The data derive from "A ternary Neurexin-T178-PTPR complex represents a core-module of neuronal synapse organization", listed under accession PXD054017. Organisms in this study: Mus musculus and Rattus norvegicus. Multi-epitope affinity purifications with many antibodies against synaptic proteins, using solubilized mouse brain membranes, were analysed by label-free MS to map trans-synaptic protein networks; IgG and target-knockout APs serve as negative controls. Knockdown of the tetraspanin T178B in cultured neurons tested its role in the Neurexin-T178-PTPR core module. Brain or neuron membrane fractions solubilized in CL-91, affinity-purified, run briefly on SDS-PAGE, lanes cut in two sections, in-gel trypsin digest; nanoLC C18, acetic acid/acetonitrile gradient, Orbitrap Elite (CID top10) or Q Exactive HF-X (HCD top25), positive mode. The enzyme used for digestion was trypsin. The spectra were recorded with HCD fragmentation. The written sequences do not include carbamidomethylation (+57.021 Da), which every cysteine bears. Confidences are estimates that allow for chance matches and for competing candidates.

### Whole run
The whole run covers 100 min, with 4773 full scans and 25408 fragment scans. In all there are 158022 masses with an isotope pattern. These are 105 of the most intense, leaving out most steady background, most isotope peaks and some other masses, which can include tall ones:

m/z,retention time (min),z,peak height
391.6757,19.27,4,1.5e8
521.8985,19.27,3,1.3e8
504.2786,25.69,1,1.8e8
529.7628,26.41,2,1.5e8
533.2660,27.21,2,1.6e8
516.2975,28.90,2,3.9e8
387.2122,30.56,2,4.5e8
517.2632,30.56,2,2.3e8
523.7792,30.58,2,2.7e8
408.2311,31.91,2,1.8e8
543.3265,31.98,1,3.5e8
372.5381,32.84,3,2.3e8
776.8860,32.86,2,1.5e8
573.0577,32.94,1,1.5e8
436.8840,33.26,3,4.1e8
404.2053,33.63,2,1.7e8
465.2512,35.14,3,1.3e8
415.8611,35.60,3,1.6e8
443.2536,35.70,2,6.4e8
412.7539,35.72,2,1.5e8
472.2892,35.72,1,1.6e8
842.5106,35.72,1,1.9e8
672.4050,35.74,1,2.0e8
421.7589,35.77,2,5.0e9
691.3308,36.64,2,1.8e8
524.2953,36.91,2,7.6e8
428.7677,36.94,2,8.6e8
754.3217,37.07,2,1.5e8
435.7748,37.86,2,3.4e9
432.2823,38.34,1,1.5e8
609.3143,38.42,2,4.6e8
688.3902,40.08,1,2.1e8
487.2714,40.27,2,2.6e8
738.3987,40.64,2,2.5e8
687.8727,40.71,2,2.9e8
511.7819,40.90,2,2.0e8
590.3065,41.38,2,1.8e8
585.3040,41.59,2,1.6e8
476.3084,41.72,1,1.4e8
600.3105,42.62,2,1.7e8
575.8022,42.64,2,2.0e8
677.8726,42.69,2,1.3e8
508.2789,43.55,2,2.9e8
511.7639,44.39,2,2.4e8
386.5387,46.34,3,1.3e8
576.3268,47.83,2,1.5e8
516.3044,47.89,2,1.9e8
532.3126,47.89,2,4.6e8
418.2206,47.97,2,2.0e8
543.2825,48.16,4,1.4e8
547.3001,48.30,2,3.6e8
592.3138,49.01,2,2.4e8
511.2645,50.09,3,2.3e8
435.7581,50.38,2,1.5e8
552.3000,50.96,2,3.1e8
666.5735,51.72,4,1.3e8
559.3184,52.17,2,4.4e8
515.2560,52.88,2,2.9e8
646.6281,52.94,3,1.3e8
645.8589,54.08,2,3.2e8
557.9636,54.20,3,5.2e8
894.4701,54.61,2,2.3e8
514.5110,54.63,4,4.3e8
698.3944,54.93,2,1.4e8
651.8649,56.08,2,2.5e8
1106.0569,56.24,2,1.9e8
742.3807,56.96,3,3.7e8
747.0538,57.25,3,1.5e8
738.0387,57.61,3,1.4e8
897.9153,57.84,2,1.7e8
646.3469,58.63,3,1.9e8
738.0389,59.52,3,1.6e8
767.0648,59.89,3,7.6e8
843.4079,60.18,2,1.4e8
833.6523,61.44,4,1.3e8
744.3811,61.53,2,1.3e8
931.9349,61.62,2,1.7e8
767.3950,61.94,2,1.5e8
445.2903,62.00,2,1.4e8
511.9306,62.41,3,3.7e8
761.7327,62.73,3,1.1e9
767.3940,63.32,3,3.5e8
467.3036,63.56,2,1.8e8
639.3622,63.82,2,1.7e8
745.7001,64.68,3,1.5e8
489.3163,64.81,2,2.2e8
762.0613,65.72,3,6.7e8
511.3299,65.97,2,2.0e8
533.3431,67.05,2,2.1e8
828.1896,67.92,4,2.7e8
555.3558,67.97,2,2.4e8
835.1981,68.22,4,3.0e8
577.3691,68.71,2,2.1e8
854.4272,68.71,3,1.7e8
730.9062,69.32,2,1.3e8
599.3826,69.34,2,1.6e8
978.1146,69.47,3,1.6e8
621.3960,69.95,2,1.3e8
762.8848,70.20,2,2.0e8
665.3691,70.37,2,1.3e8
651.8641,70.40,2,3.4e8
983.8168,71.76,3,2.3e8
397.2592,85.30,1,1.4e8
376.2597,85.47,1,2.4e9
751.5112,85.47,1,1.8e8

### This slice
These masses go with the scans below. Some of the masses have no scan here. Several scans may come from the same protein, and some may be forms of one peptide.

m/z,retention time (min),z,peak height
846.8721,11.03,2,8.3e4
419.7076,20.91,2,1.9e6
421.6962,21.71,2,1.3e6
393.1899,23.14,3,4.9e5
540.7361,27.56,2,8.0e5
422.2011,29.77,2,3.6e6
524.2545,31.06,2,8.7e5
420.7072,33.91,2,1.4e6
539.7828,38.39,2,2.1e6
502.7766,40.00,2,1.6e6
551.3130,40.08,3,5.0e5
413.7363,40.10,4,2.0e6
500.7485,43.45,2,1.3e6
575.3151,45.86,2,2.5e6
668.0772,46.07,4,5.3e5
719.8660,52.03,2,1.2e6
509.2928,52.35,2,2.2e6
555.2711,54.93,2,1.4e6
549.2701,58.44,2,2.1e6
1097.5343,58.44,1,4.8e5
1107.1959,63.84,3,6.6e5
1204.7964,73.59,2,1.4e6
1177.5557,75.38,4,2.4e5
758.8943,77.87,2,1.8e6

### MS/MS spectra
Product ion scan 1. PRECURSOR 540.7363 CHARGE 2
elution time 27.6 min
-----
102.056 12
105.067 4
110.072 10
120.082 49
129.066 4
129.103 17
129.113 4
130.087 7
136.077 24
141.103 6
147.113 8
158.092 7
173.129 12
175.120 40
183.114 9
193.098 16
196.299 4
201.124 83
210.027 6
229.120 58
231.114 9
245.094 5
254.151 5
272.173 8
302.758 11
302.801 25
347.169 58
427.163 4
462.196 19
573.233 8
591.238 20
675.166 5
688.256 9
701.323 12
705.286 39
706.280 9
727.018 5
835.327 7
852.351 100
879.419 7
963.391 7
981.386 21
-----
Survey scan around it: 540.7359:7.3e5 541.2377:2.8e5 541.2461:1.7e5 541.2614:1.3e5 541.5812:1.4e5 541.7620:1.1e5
Assignments:
y1	175.120
y3	347.169
y4	462.196
y5	591.238
y6	705.286
y7	852.351
y8	981.386
b2	229.120
y1-NH3	158.092
y5-H2O	573.233
y6-NH3	688.256
y7-NH3	835.327
y8-H2O	963.391
a2	201.124
imm E	102.056
imm F	120.082
imm R	129.113
Proposed sequence: VEFNEDGDR, probability 0.99
Source protein: Glutamate receptor ionotropic, NMDA 1 (Grin1, P35438, Mus musculus)

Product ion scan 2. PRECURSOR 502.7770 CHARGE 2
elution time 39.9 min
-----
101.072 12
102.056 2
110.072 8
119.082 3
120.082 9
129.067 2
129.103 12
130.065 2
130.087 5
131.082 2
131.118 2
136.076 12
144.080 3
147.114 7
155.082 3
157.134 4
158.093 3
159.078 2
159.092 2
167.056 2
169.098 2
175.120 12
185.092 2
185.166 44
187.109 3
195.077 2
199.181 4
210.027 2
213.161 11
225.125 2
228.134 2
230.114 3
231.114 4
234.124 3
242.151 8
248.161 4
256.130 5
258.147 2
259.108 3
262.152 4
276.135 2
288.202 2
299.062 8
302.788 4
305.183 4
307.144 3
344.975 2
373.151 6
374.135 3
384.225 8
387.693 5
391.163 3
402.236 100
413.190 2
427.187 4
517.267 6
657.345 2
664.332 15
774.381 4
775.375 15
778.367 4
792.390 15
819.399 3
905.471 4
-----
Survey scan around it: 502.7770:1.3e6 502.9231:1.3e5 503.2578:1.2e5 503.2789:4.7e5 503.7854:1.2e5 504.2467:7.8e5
Assignments:
y1	147.114
y2	248.161
y3	305.183
y4	402.236
y5	517.267
y6	664.332
y7	792.390
y8	905.471
b2	213.161
y1-H2O	129.103
y1-NH3	130.087
y4-H2O	384.225
y7-H2O	774.381
y7-H2O^2	387.693
a2	185.166
int. GT-CO	131.082
int. PG	155.082
int. GT	159.078
int. LQ	242.151
int. PGT	256.130
int. QF	276.135
int. QFD	391.163
imm Q	101.072
imm F	120.082
Proposed sequence: VLQFDPGTK, probability 0.99
Source protein: Glutamate receptor ionotropic, NMDA 1 (Grin1, P35438, Mus musculus)

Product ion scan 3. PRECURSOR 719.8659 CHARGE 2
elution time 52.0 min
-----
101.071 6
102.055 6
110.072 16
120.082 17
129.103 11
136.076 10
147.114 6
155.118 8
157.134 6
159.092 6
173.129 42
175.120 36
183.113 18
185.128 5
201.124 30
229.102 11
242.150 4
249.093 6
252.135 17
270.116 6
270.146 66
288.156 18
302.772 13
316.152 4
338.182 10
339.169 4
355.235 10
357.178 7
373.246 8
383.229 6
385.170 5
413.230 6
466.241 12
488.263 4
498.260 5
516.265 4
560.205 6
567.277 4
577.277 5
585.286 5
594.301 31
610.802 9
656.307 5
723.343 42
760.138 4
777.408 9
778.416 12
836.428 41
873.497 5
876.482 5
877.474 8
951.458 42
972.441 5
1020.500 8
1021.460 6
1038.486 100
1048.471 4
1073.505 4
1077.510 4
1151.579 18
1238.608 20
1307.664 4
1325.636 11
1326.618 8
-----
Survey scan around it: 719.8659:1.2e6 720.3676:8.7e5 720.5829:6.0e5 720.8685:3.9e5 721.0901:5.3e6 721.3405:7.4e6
Assignments:
y1	175.120
y2	338.182
y3	466.241
y4	594.301
y5	723.343
y6	836.428
y7	951.458
y8	1038.486
y9	1151.579
y10	1238.608
y11	1325.636
b2	201.124
b3	288.156
y4-NH3	577.277
y8-NH3	1021.460
y9-H2O^2	567.277
y10-H2O^2	610.802
b2-H2O	183.113
b3-H2O	270.146
b4-H2O	383.229
b6-H2O	585.286
a2	173.129
int. LSD	316.152
imm Q	101.071
imm E	102.055
imm Y	136.076
Proposed sequence: LSSLSDLEQQYR, probability 0.99
Source protein: Receptor tyrosine-protein kinase erbB-4 (Erbb4, Q61527, Mus musculus)

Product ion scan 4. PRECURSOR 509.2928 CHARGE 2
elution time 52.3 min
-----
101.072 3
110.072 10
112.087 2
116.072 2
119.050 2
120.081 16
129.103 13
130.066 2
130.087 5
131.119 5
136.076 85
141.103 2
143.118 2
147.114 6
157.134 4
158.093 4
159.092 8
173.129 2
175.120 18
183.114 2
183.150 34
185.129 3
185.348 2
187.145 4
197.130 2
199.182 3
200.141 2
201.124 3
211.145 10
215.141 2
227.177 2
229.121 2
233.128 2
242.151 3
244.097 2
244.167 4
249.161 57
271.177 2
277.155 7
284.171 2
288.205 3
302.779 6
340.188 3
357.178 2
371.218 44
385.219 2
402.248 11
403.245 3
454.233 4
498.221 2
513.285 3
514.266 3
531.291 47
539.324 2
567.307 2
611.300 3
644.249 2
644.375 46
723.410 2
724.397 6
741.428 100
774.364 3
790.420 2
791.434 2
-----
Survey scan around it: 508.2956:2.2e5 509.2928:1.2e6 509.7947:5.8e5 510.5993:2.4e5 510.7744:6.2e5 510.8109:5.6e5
Assignments:
y1	175.120
y2	288.205
y3	402.248
y4	531.291
y5	644.375
y6	741.428
y6^2	371.218
b2	277.155
y1-NH3	158.093
y2-NH3	271.177
y3-NH3	385.219
y4-H2O	513.285
y4-NH3	514.266
y6-NH3	724.397
a2	249.161
int. LP-CO	183.150
int. LP	211.145
int. PLE	340.188
int. LEN	357.178
int. PLEN	454.233
imm R-NH3	112.087
imm Y	136.076
Proposed sequence: YLPLENLR, probability 0.99
Source protein: Receptor tyrosine-protein kinase erbB-4 (Erbb4, Q61527, Mus musculus)

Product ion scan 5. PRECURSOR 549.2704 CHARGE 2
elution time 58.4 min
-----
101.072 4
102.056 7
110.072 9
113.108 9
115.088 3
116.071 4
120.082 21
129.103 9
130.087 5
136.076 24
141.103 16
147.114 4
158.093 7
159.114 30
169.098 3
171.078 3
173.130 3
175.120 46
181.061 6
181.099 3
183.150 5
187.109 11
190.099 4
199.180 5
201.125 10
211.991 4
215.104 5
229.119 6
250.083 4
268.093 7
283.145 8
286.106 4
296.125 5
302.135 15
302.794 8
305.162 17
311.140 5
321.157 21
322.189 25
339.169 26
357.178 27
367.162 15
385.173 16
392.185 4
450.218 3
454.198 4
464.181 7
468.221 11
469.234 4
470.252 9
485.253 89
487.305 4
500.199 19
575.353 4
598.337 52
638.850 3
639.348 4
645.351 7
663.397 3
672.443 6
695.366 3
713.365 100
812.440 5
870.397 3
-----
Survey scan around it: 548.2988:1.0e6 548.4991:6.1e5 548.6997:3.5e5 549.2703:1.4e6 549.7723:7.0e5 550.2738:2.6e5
Assignments:
y1	175.120
y2	322.189
y3	485.253
y4	598.337
y5	713.365
y6	812.440
b3	286.106
b4	385.173
b5	500.199
y1-NH3	158.093
y2-NH3	305.162
y3-NH3	468.221
b2-H2O	181.061
b3-H2O	268.093
b4-H2O	367.162
a2	171.078
a4	357.178
int. SV-CO	159.114
int. SV-H2O	169.098
int. SV	187.109
int. DI-CO	201.125
int. VD	215.104
int. DI	229.119
int. YF-CO	283.145
int. SVD	302.135
int. YF	311.140
int. DIY	392.185
imm Q	101.072
imm F	120.082
imm Y	136.076
Proposed sequence: (-17.03)-QSSVDIYFR, probability 0.99
Source protein: Glutamate receptor ionotropic, NMDA 1 (Grin1, P35438, Mus musculus)

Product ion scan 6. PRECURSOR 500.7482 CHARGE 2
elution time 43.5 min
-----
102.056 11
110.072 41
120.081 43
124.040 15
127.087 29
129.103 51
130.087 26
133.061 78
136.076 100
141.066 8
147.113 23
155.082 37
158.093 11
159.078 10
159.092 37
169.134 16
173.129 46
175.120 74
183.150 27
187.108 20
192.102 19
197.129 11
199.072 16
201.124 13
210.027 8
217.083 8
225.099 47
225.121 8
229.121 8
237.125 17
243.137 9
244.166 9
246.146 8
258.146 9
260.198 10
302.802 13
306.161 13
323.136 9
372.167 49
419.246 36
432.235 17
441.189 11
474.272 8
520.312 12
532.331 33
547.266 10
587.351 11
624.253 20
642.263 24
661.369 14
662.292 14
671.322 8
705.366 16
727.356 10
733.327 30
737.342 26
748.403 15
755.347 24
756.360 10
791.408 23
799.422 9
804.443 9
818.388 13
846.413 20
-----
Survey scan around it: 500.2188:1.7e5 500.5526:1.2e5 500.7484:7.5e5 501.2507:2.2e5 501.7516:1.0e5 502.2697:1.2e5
Assignments:
y1	175.120
y3	432.235
y4	547.266
y5	662.292
y6	733.327
y7	846.413
b2	155.082
b7	755.347
y1-NH3	158.093
y5-NH3^2	323.136
a2	127.087
imm W	159.092
Proposed sequence: GPLADDWAR, probability 0.99
Source protein: Membrane-associated phosphatidylinositol transfer protein 1 (Pitpnm1, Q5U2N3, Rattus norvegicus)

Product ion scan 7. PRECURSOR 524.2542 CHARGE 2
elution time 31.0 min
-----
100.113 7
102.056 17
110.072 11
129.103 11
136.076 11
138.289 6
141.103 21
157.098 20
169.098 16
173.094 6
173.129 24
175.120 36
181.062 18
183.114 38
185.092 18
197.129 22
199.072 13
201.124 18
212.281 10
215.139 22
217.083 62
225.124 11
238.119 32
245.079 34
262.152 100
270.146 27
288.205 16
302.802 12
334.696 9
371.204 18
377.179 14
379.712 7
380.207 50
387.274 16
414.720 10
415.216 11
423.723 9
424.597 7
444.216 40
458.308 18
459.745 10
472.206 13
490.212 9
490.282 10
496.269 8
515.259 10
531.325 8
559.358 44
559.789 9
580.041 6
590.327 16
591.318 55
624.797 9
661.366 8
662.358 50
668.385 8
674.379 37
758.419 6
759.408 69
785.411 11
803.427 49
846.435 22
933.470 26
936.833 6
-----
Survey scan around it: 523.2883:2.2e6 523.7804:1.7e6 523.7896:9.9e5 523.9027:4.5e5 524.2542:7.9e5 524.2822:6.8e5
Assignments:
y1	175.120
y2	288.205
y3	387.274
y4	458.308
y5	559.358
y6	674.379
y7	803.427
b2	245.079
y7-H2O	785.411
a2	217.083
imm E	102.056
Proposed sequence: DEEDTAVLR, probability 0.99
Source protein: Solute carrier family 39 member 10 (Slc39a10, D4A517, Rattus norvegicus)

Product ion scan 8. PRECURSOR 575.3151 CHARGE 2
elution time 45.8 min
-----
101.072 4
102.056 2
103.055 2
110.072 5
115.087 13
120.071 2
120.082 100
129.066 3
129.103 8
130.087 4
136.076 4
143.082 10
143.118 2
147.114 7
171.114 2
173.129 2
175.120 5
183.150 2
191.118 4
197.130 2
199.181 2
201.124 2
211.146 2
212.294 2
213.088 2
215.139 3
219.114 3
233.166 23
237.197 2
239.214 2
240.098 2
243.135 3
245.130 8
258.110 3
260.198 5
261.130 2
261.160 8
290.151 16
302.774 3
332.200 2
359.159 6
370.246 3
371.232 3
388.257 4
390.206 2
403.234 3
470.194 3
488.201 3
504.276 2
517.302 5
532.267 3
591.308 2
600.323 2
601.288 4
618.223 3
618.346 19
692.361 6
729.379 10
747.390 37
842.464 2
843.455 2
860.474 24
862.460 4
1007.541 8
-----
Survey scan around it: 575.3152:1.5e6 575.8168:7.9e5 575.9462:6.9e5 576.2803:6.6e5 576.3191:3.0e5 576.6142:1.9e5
Assignments:
y1	147.114
y2	260.198
y3	388.257
y4	517.302
y5	618.346
y6	747.390
y7	860.474
y8	1007.541
y8^2	504.276
b2	143.082
b3	290.151
b4	403.234
y1-H2O	129.103
y1-NH3	130.087
y3-H2O	370.246
y3-NH3	371.232
y6-H2O	729.379
y7-H2O	842.464
y7-NH3	843.455
a2	115.087
int. AF-CO	191.118
int. LE-CO	215.139
int. AF	219.114
int. FL-CO	233.166
int. EQ-H2O	240.098
int. LE	243.135
int. EQ	258.110
int. FL	261.160
int. AFL	332.200
int. TEQ	359.159
int. FLE	390.206
int. ETEQ	488.201
imm Q	101.072
imm E	102.056
imm F	120.082
Proposed sequence: AAFLETEQLK, probability 0.99
Source protein: CD166 antigen (Alcam, O35112, Rattus norvegicus)

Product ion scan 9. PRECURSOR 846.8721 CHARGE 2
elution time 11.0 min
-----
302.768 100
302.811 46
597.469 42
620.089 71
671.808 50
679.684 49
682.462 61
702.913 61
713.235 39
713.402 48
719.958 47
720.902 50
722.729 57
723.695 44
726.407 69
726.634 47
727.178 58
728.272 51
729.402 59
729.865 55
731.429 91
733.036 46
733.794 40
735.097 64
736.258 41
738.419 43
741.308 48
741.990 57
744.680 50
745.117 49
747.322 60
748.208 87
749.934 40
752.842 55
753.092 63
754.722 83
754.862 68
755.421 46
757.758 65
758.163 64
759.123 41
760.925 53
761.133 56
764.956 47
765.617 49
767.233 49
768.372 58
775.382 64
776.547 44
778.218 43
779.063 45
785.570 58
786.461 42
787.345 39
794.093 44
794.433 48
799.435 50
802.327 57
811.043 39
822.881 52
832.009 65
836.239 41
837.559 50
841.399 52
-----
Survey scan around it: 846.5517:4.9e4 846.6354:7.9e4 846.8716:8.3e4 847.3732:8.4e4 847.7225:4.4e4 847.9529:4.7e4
Assignments: none
Proposed sequence: no peptide assigned

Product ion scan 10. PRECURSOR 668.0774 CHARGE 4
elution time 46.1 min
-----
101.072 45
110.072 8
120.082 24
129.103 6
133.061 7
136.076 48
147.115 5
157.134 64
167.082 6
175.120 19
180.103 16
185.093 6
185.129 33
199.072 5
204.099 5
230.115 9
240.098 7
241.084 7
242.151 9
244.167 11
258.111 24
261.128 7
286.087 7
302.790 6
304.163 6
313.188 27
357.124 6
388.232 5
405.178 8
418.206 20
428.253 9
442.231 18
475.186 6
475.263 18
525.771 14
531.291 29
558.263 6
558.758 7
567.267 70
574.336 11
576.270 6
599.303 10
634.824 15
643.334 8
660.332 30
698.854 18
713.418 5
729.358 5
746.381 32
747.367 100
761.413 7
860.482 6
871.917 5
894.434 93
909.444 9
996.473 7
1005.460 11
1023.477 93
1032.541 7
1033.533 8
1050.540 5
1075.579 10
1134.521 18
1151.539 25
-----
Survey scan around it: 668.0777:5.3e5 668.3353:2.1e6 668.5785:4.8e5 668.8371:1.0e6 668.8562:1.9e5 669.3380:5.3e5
Assignments:
y1	175.120
y4	388.232
y5	475.263
y6	574.336
y8	746.381
y9	909.444
y10	996.473
b10	1050.540
b10^2	525.771
b11^2	599.303
b12^2	634.824
b13^2	698.854
y8-NH3	729.358
b16-H2O^2	871.917
imm Q	101.072
imm H	110.072
imm F	120.082
imm Y	136.076
Proposed sequence: SGLHRPVSTDFAQYNSYGDVSGGVR, probability 0.90
Source protein: Actin-binding LIM protein 1 (Ablim1, A0A8I5Y6A1, Rattus norvegicus)
Another precursor seems to contribute: ALQEFSELNER (2+, m/z 668.34): b2 185.129, y2 304.163, b3 313.188, y3 418.206, b4 442.231, y4 531.291, y5 660.332, y6 747.367, y7 894.434, y8 1023.477, y9 1151.539

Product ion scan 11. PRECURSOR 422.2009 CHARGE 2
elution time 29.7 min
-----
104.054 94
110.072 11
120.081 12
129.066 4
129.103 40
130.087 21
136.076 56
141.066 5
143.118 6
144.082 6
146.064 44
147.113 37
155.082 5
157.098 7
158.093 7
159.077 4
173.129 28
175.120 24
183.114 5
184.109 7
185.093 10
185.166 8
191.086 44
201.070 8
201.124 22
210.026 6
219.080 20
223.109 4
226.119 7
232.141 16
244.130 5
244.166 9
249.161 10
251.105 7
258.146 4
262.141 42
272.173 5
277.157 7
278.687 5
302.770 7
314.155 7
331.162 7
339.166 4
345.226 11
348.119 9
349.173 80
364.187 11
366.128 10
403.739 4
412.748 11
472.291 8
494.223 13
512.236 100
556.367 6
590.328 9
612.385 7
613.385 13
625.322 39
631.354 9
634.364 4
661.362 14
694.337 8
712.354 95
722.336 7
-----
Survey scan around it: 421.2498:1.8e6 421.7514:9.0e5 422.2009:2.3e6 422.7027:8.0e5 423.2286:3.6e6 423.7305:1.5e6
Assignments:
y1	147.113
y2	262.141
y3	349.173
y4	512.236
y5	625.322
y6	712.354
b2	219.080
y1-H2O	129.103
y1-NH3	130.087
y2-H2O	244.130
y3-H2O	331.162
y4-H2O	494.223
y6-H2O	694.337
b2-H2O	201.070
b3-H2O	314.155
a2	191.086
int. SI-CO	173.129
int. SI-H2O	183.114
int. SI	201.124
int. YS-CO	223.109
int. IY-CO	249.161
int. YS	251.105
int. IY	277.157
int. YSD-H2O	348.119
int. SIY	364.187
int. YSD	366.128
imm M	104.054
imm Y	136.076
Proposed sequence: MSIYSDK, probability 0.99
Source protein: Glutamate receptor ionotropic, NMDA 1 (Grin1, P35438, Mus musculus)

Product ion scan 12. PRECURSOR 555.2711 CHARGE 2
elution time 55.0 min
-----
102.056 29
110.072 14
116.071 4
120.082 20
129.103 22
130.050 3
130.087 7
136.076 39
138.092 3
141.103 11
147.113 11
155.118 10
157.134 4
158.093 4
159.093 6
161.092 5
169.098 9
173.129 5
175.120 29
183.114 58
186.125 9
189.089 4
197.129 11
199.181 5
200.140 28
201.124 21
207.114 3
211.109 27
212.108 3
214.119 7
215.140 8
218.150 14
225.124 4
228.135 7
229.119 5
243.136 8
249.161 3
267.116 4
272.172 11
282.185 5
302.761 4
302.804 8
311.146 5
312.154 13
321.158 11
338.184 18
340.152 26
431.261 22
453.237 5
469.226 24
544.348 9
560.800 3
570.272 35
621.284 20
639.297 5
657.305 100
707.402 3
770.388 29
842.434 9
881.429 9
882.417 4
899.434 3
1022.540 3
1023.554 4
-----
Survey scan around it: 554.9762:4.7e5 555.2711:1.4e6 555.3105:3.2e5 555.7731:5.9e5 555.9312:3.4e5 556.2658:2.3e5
Assignments:
y1	175.120
y2	338.184
y3	469.226
y4	570.272
y5	657.305
y6	770.388
y7	899.434
b2	211.109
b3	340.152
b4	453.237
y1-NH3	158.093
y2-NH3	321.158
y5-H2O	639.297
y7-H2O	881.429
a2	183.114
a3	312.154
int. ST-CO	161.092
int. LS-CO	173.129
int. ST	189.089
int. LS	201.124
int. EL-CO	215.140
int. EL-H2O	225.124
int. VE	229.119
int. EL	243.136
imm E	102.056
imm Y	136.076
Proposed sequence: (-17.03)-QVELSTMYR, probability 0.99
Source protein: Glutamate receptor ionotropic, NMDA 1 (Grin1, P35438, Mus musculus)

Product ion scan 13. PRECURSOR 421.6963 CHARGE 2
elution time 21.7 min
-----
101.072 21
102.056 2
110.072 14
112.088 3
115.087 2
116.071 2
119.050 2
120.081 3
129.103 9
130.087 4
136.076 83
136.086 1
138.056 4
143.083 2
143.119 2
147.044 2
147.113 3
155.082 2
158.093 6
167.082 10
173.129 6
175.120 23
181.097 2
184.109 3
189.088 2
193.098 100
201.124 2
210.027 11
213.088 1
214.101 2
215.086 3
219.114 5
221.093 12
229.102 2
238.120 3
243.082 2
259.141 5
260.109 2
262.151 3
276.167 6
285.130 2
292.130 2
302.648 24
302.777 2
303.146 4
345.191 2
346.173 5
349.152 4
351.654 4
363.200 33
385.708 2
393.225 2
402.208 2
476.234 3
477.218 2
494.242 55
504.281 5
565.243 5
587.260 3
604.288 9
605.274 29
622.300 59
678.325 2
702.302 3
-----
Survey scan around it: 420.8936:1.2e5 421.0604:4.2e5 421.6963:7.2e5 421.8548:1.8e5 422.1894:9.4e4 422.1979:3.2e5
Assignments:
y1	175.120
y2	276.167
y3	363.200
y4	494.242
y5	622.300
b2	221.093
b3	349.152
y1-NH3	158.093
y2-NH3	259.141
y3-H2O	345.191
y3-NH3	346.173
y4-H2O	476.234
y4-NH3	477.218
y5-H2O	604.288
y5-NH3	605.274
y5-H2O^2	302.648
a2	193.098
int. ST	189.088
int. QM	260.109
int. YQ	292.130
imm Q	101.072
imm R-NH3	112.088
imm Y	136.076
Proposed sequence: GYQMSTR, probability 0.99
Source protein: Glutamate receptor ionotropic, NMDA 1 (Grin1, P35438, Mus musculus)

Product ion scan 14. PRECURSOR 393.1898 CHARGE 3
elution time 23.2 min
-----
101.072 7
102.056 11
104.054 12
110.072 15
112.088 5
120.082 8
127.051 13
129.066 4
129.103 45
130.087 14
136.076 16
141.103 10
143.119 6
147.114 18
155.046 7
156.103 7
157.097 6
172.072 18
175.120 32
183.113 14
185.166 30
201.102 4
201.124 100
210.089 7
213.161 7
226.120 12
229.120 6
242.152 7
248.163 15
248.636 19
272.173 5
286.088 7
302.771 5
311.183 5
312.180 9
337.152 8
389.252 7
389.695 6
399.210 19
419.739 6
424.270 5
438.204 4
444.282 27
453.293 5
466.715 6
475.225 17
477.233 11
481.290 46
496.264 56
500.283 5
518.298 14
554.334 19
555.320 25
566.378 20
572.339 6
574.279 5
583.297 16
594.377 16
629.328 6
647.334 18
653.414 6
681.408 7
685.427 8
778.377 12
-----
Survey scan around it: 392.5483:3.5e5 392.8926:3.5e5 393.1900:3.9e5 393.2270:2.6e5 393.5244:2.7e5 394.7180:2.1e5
Assignments:
y1	147.114
y3	389.252
y4	518.298
y5	647.334
y6	778.377
y6^2	389.695
y8^2	475.225
b2	229.120
y1-H2O	129.103
y1-NH3	130.087
y4-H2O	500.283
y5-H2O	629.328
y7-NH3^2	438.204
y8-NH3^2	466.715
a2	201.124
imm E	102.056
imm M	104.054
Proposed sequence: DLGNMEENKK, probability 0.99
Source protein: CD166 antigen (Alcam, O35112, Rattus norvegicus)
Another precursor seems to contribute: RPGIGLSPSHR (3+, m/z 392.89): y1 175.120, b3 311.183, y2 312.180, y3 399.210, b4 424.270, b5 481.290, y4 496.264, y5 583.297, b6 594.377, b7 681.408

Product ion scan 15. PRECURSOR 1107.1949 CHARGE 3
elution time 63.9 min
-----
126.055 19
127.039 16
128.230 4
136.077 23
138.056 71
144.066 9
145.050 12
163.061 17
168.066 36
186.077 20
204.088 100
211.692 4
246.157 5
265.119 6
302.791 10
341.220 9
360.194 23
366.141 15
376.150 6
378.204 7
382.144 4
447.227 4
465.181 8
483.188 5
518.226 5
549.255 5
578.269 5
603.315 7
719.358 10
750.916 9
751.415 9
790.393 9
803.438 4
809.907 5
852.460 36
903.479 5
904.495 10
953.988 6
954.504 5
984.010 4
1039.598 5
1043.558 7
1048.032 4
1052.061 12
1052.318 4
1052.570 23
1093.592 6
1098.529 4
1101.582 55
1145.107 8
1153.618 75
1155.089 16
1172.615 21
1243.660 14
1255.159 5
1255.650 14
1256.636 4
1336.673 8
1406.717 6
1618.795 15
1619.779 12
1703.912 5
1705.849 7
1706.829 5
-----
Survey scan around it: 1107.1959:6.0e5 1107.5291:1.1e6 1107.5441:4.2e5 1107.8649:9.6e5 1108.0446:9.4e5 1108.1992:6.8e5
Assignments:
y2	246.157
y8	904.495
y14^2	750.916
b3	341.220
b5	603.315
HexNAc fragment	138.056
HexNAc fragment	144.066
HexNAc-2H2O	168.066
HexNAc-H2O	186.077
HexNAc	204.088
HexHexNAc	366.141
Y0^2	1052.061
Y1^2	1153.618
Y2^2	1255.159
y14^2 iso1	751.415
Y0^2 iso1	1052.570
Y2^2 iso1	1255.650
Proposed sequence: VLQFDPGTKN(+1216.42)VTALLMEAR, probability 0.90
Source protein: Glutamate receptor ionotropic, NMDA 1 (Grin1, P35438, Mus musculus)

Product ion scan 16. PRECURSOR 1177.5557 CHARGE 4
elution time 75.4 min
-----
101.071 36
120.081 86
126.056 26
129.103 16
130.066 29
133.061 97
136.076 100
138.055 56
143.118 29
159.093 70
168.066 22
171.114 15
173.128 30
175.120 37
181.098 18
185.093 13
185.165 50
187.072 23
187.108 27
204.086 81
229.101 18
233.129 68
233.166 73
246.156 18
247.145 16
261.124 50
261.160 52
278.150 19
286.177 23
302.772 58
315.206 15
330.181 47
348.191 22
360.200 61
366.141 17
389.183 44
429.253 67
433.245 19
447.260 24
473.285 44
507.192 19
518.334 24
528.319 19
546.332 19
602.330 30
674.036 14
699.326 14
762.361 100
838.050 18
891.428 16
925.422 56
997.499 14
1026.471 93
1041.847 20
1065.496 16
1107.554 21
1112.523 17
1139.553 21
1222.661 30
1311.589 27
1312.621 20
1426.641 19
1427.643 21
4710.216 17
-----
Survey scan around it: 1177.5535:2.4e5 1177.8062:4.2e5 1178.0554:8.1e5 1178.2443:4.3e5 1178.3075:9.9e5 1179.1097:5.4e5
Assignments: none
Proposed sequence: unidentified

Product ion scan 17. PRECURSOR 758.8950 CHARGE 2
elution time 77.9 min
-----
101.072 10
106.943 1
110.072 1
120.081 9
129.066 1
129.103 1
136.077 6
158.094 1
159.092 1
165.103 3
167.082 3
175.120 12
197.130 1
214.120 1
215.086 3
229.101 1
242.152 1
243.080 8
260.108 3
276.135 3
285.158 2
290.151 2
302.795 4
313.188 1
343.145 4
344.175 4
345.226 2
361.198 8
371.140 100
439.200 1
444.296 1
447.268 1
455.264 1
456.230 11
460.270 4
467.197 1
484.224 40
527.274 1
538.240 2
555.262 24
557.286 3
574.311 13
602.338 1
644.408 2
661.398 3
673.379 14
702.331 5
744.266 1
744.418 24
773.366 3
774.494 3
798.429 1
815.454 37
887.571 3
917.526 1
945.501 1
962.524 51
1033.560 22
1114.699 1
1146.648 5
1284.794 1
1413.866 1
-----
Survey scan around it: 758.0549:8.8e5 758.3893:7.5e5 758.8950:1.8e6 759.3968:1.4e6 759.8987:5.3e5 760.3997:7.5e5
Assignments:
y1	175.120
y2	361.198
y3	460.270
y4	574.311
y5	673.379
y6	744.418
y7	815.454
y8	962.524
y9	1033.560
y10	1146.648
b2	243.080
b3	371.140
b4	484.224
b5	555.262
b6	702.331
b7	773.366
y1-NH3	158.094
y2-NH3	344.175
y4-NH3	557.286
y7-NH3	798.429
y8-NH3	945.501
b4-NH3	467.197
b5-NH3	538.240
a2	215.086
a3	343.145
a4	456.230
int. VN	214.120
int. QL	242.152
int. MQ	260.108
int. AVN	285.158
int. AFA	290.151
int. QLA	313.188
imm Q	101.072
imm F	120.081
imm W	159.092
Proposed sequence: (-17.03)-QMQLAFAAVNVWR, probability 0.99
Source protein: Glutamate receptor ionotropic, NMDA 1 (Grin1, P35438, Mus musculus)

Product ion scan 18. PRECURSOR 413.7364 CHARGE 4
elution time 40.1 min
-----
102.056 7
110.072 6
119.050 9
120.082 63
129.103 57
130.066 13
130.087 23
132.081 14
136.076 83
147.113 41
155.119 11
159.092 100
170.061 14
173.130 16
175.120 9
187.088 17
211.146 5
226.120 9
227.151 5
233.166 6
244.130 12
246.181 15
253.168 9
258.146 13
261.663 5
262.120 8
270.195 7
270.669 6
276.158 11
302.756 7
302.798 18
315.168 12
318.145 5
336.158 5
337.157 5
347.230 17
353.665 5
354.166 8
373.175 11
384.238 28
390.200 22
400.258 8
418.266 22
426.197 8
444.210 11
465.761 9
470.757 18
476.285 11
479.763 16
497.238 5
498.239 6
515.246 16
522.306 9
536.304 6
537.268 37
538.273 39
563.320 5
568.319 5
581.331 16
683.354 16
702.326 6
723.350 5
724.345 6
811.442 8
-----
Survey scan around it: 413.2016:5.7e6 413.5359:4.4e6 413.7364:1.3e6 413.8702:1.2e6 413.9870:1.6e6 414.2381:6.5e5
Assignments:
y1	147.113
y2	246.181
y3	347.230
y4	418.266
y5	581.331
b2	270.195
b3	384.238
b5	568.319
b6	683.354
b7	811.442
b8^2	479.763
b9^2	536.304
y1-H2O	129.103
y1-NH3	130.087
y4-H2O	400.258
y5-H2O	563.320
y8-H2O^2	476.285
b2-NH3	253.168
b8-H2O^2	470.757
int. YAT-H2O	318.145
int. YAT	336.158
imm F	120.082
imm Y	136.076
Proposed sequence: LRNPSDKFIYATVK, probability 0.99
Source protein: Glutamate receptor ionotropic, NMDA 1 (Grin1, P35438, Mus musculus)
Another precursor seems to contribute: KDAEAWFNEK (3+, m/z 413.20): b2 244.130, y2 276.158, b3 315.168, y3 390.200, b4 444.210, b5 515.246, y4 537.268, y5 723.350

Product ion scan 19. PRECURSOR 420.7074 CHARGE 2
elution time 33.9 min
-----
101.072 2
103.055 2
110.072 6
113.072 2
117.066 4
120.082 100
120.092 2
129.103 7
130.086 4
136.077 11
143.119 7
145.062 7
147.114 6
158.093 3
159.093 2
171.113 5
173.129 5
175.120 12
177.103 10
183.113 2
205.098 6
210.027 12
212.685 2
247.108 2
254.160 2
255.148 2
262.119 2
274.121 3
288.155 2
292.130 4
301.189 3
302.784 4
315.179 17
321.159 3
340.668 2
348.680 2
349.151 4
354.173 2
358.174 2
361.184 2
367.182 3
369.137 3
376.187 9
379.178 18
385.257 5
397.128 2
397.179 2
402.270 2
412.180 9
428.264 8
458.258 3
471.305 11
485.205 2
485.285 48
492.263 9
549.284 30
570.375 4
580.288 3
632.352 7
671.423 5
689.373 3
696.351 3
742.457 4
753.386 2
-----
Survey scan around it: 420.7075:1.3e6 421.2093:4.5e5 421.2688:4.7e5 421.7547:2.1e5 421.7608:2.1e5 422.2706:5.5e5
Assignments:
y1	175.120
y3	379.178
y4	492.263
y5	549.284
y6	696.351
y6^2	348.680
b2	145.062
b3	292.130
b4	349.151
y1-NH3	158.093
y3-CH4SO	315.179
y4-CH4SO	428.264
y5-CH4SO	485.285
y6-CH4SO	632.352
y7-CH4SO	689.373
b3-H2O	274.121
a2	117.066
a4	321.159
int. GI-CO	143.119
int. GI	171.113
int. GF-CO	177.103
int. GF	205.098
int. GFG	262.119
imm F	120.082
Proposed sequence: SGFGIGM(+15.99)R, probability 0.99
Source protein: Glutamate receptor ionotropic, NMDA 1 (Grin1, P35438, Mus musculus)

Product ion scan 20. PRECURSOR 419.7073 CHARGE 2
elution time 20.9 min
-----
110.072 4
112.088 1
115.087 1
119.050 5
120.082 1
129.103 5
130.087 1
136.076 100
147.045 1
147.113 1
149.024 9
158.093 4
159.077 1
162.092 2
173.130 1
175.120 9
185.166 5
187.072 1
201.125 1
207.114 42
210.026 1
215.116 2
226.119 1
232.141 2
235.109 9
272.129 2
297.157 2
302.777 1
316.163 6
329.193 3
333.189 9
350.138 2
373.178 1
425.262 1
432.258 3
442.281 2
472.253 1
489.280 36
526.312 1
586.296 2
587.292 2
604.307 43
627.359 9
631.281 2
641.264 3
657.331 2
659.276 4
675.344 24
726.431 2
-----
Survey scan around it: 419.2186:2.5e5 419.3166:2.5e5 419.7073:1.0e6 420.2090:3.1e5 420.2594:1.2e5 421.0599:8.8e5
Assignments:
y1	175.120
y2	232.141
y3	333.189
y4	432.258
y5	489.280
y6	604.307
y7	675.344
b2	235.109
b3	350.138
y1-NH3	158.093
y2-NH3	215.116
y3-NH3	316.163
y5-NH3	472.253
y6-H2O	586.296
y7-H2O	657.331
a2	207.114
int. TG	159.077
int. VT-CO	173.130
int. AD	187.072
int. VT	201.125
imm R-NH3	112.088
imm Y	136.076
Proposed sequence: YADGVTGR, probability 0.99
Source protein: Glutamate receptor ionotropic, NMDA 1 (Grin1, P35438, Mus musculus)
Another precursor seems to contribute: IVTTHIR (2+, m/z 420.26): y3 425.262, y4 526.312, y5 627.359, y6 726.431

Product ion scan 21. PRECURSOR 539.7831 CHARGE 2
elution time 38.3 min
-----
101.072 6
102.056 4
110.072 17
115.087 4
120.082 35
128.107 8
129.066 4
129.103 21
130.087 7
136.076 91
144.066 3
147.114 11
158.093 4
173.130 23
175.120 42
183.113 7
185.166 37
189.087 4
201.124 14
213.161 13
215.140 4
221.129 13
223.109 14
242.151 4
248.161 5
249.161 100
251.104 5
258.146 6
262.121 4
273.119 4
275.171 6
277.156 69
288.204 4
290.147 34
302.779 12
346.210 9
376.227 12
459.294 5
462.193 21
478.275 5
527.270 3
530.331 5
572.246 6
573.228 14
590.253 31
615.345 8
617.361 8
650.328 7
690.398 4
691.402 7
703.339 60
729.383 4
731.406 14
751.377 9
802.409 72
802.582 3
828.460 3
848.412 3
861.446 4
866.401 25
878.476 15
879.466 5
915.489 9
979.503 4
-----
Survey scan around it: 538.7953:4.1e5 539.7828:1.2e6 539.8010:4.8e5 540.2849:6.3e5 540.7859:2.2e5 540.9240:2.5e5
Assignments:
y1	175.120
y2	290.147
y4	462.193
y5	590.253
y6	703.339
y7	802.409
y8	915.489
b2	277.156
b3	376.227
b5	617.361
y1-NH3	158.093
y2-NH3	273.119
y5-H2O	572.246
y5-NH3	573.228
a2	249.161
int. LV-CO	185.166
int. LV	213.161
int. IQ	242.151
imm Q	101.072
imm Y	136.076
Proposed sequence: YLVIQGDDR, probability 0.99
Source protein: Receptor tyrosine-protein kinase erbB-4 (Erbb4, Q61527, Mus musculus)
Another precursor seems to contribute: VTFNSALAQK (2+, m/z 539.80): y1 147.114, b2 201.124, y2 275.171, y3 346.210, y4 459.294, y5 530.331, y7 731.406, y8 878.476

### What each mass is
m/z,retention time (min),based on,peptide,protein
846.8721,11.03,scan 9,no label,-
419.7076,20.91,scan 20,YADGVTGR,Grin1
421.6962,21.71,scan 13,GYQMSTR,Grin1
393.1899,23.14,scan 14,DLGNMEENKK,Alcam
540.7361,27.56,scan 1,VEFNEDGDR,Grin1
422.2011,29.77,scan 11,MSIYSDK,Grin1
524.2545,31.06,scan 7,DEEDTAVLR,Slc39a10
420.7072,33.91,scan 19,SGFGIGM(+15.99)R,Grin1
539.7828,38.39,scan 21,YLVIQGDDR,Erbb4
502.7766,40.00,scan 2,VLQFDPGTK,Grin1
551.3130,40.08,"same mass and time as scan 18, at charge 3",LRNPSDKFIYATVK,Grin1
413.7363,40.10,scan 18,LRNPSDKFIYATVK,Grin1
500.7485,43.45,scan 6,GPLADDWAR,Pitpnm1
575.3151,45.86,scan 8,AAFLETEQLK,Alcam
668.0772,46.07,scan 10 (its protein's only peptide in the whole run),SGLHRPVSTDFAQYNSYGDVSGGVR,Ablim1 (rests on one peptide)
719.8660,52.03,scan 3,LSSLSDLEQQYR,Erbb4
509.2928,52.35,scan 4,YLPLENLR,Erbb4
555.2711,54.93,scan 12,(-17.03)-QVELSTMYR,Grin1
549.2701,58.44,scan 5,(-17.03)-QSSVDIYFR,Grin1
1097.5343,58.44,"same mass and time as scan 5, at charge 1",(-17.03)-QSSVDIYFR,Grin1
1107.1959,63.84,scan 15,VLQFDPGTKN(+1216.42)VTALLMEAR,Grin1
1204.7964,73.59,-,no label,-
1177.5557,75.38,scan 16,no label,-
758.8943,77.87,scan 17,(-17.03)-QMQLAFAAVNVWR,Grin1

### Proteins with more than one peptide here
- Scans 1, 2, 5, 11, 12, 13, 15, 17, 18, 19 and 20: 11 peptides of Glutamate receptor ionotropic, NMDA 1 (Grin1, P35438, Mus musculus). These scans cover residues 125-131, 194-212, 330-346, 391-397, 672-694, 696-704, 756-763 and 847-859 of its 938 residues.
- Scans 3, 4 and 21: 3 peptides of Receptor tyrosine-protein kinase erbB-4 (Erbb4, Q61527, Mus musculus). These scans cover residues 36-47, 96-103 and 984-992 of its 1308 residues.
- Scans 8 and 14: 2 peptides of CD166 antigen (Alcam, O35112, Rattus norvegicus). These scans cover residues 143-152 and 564-573 of its 583 residues.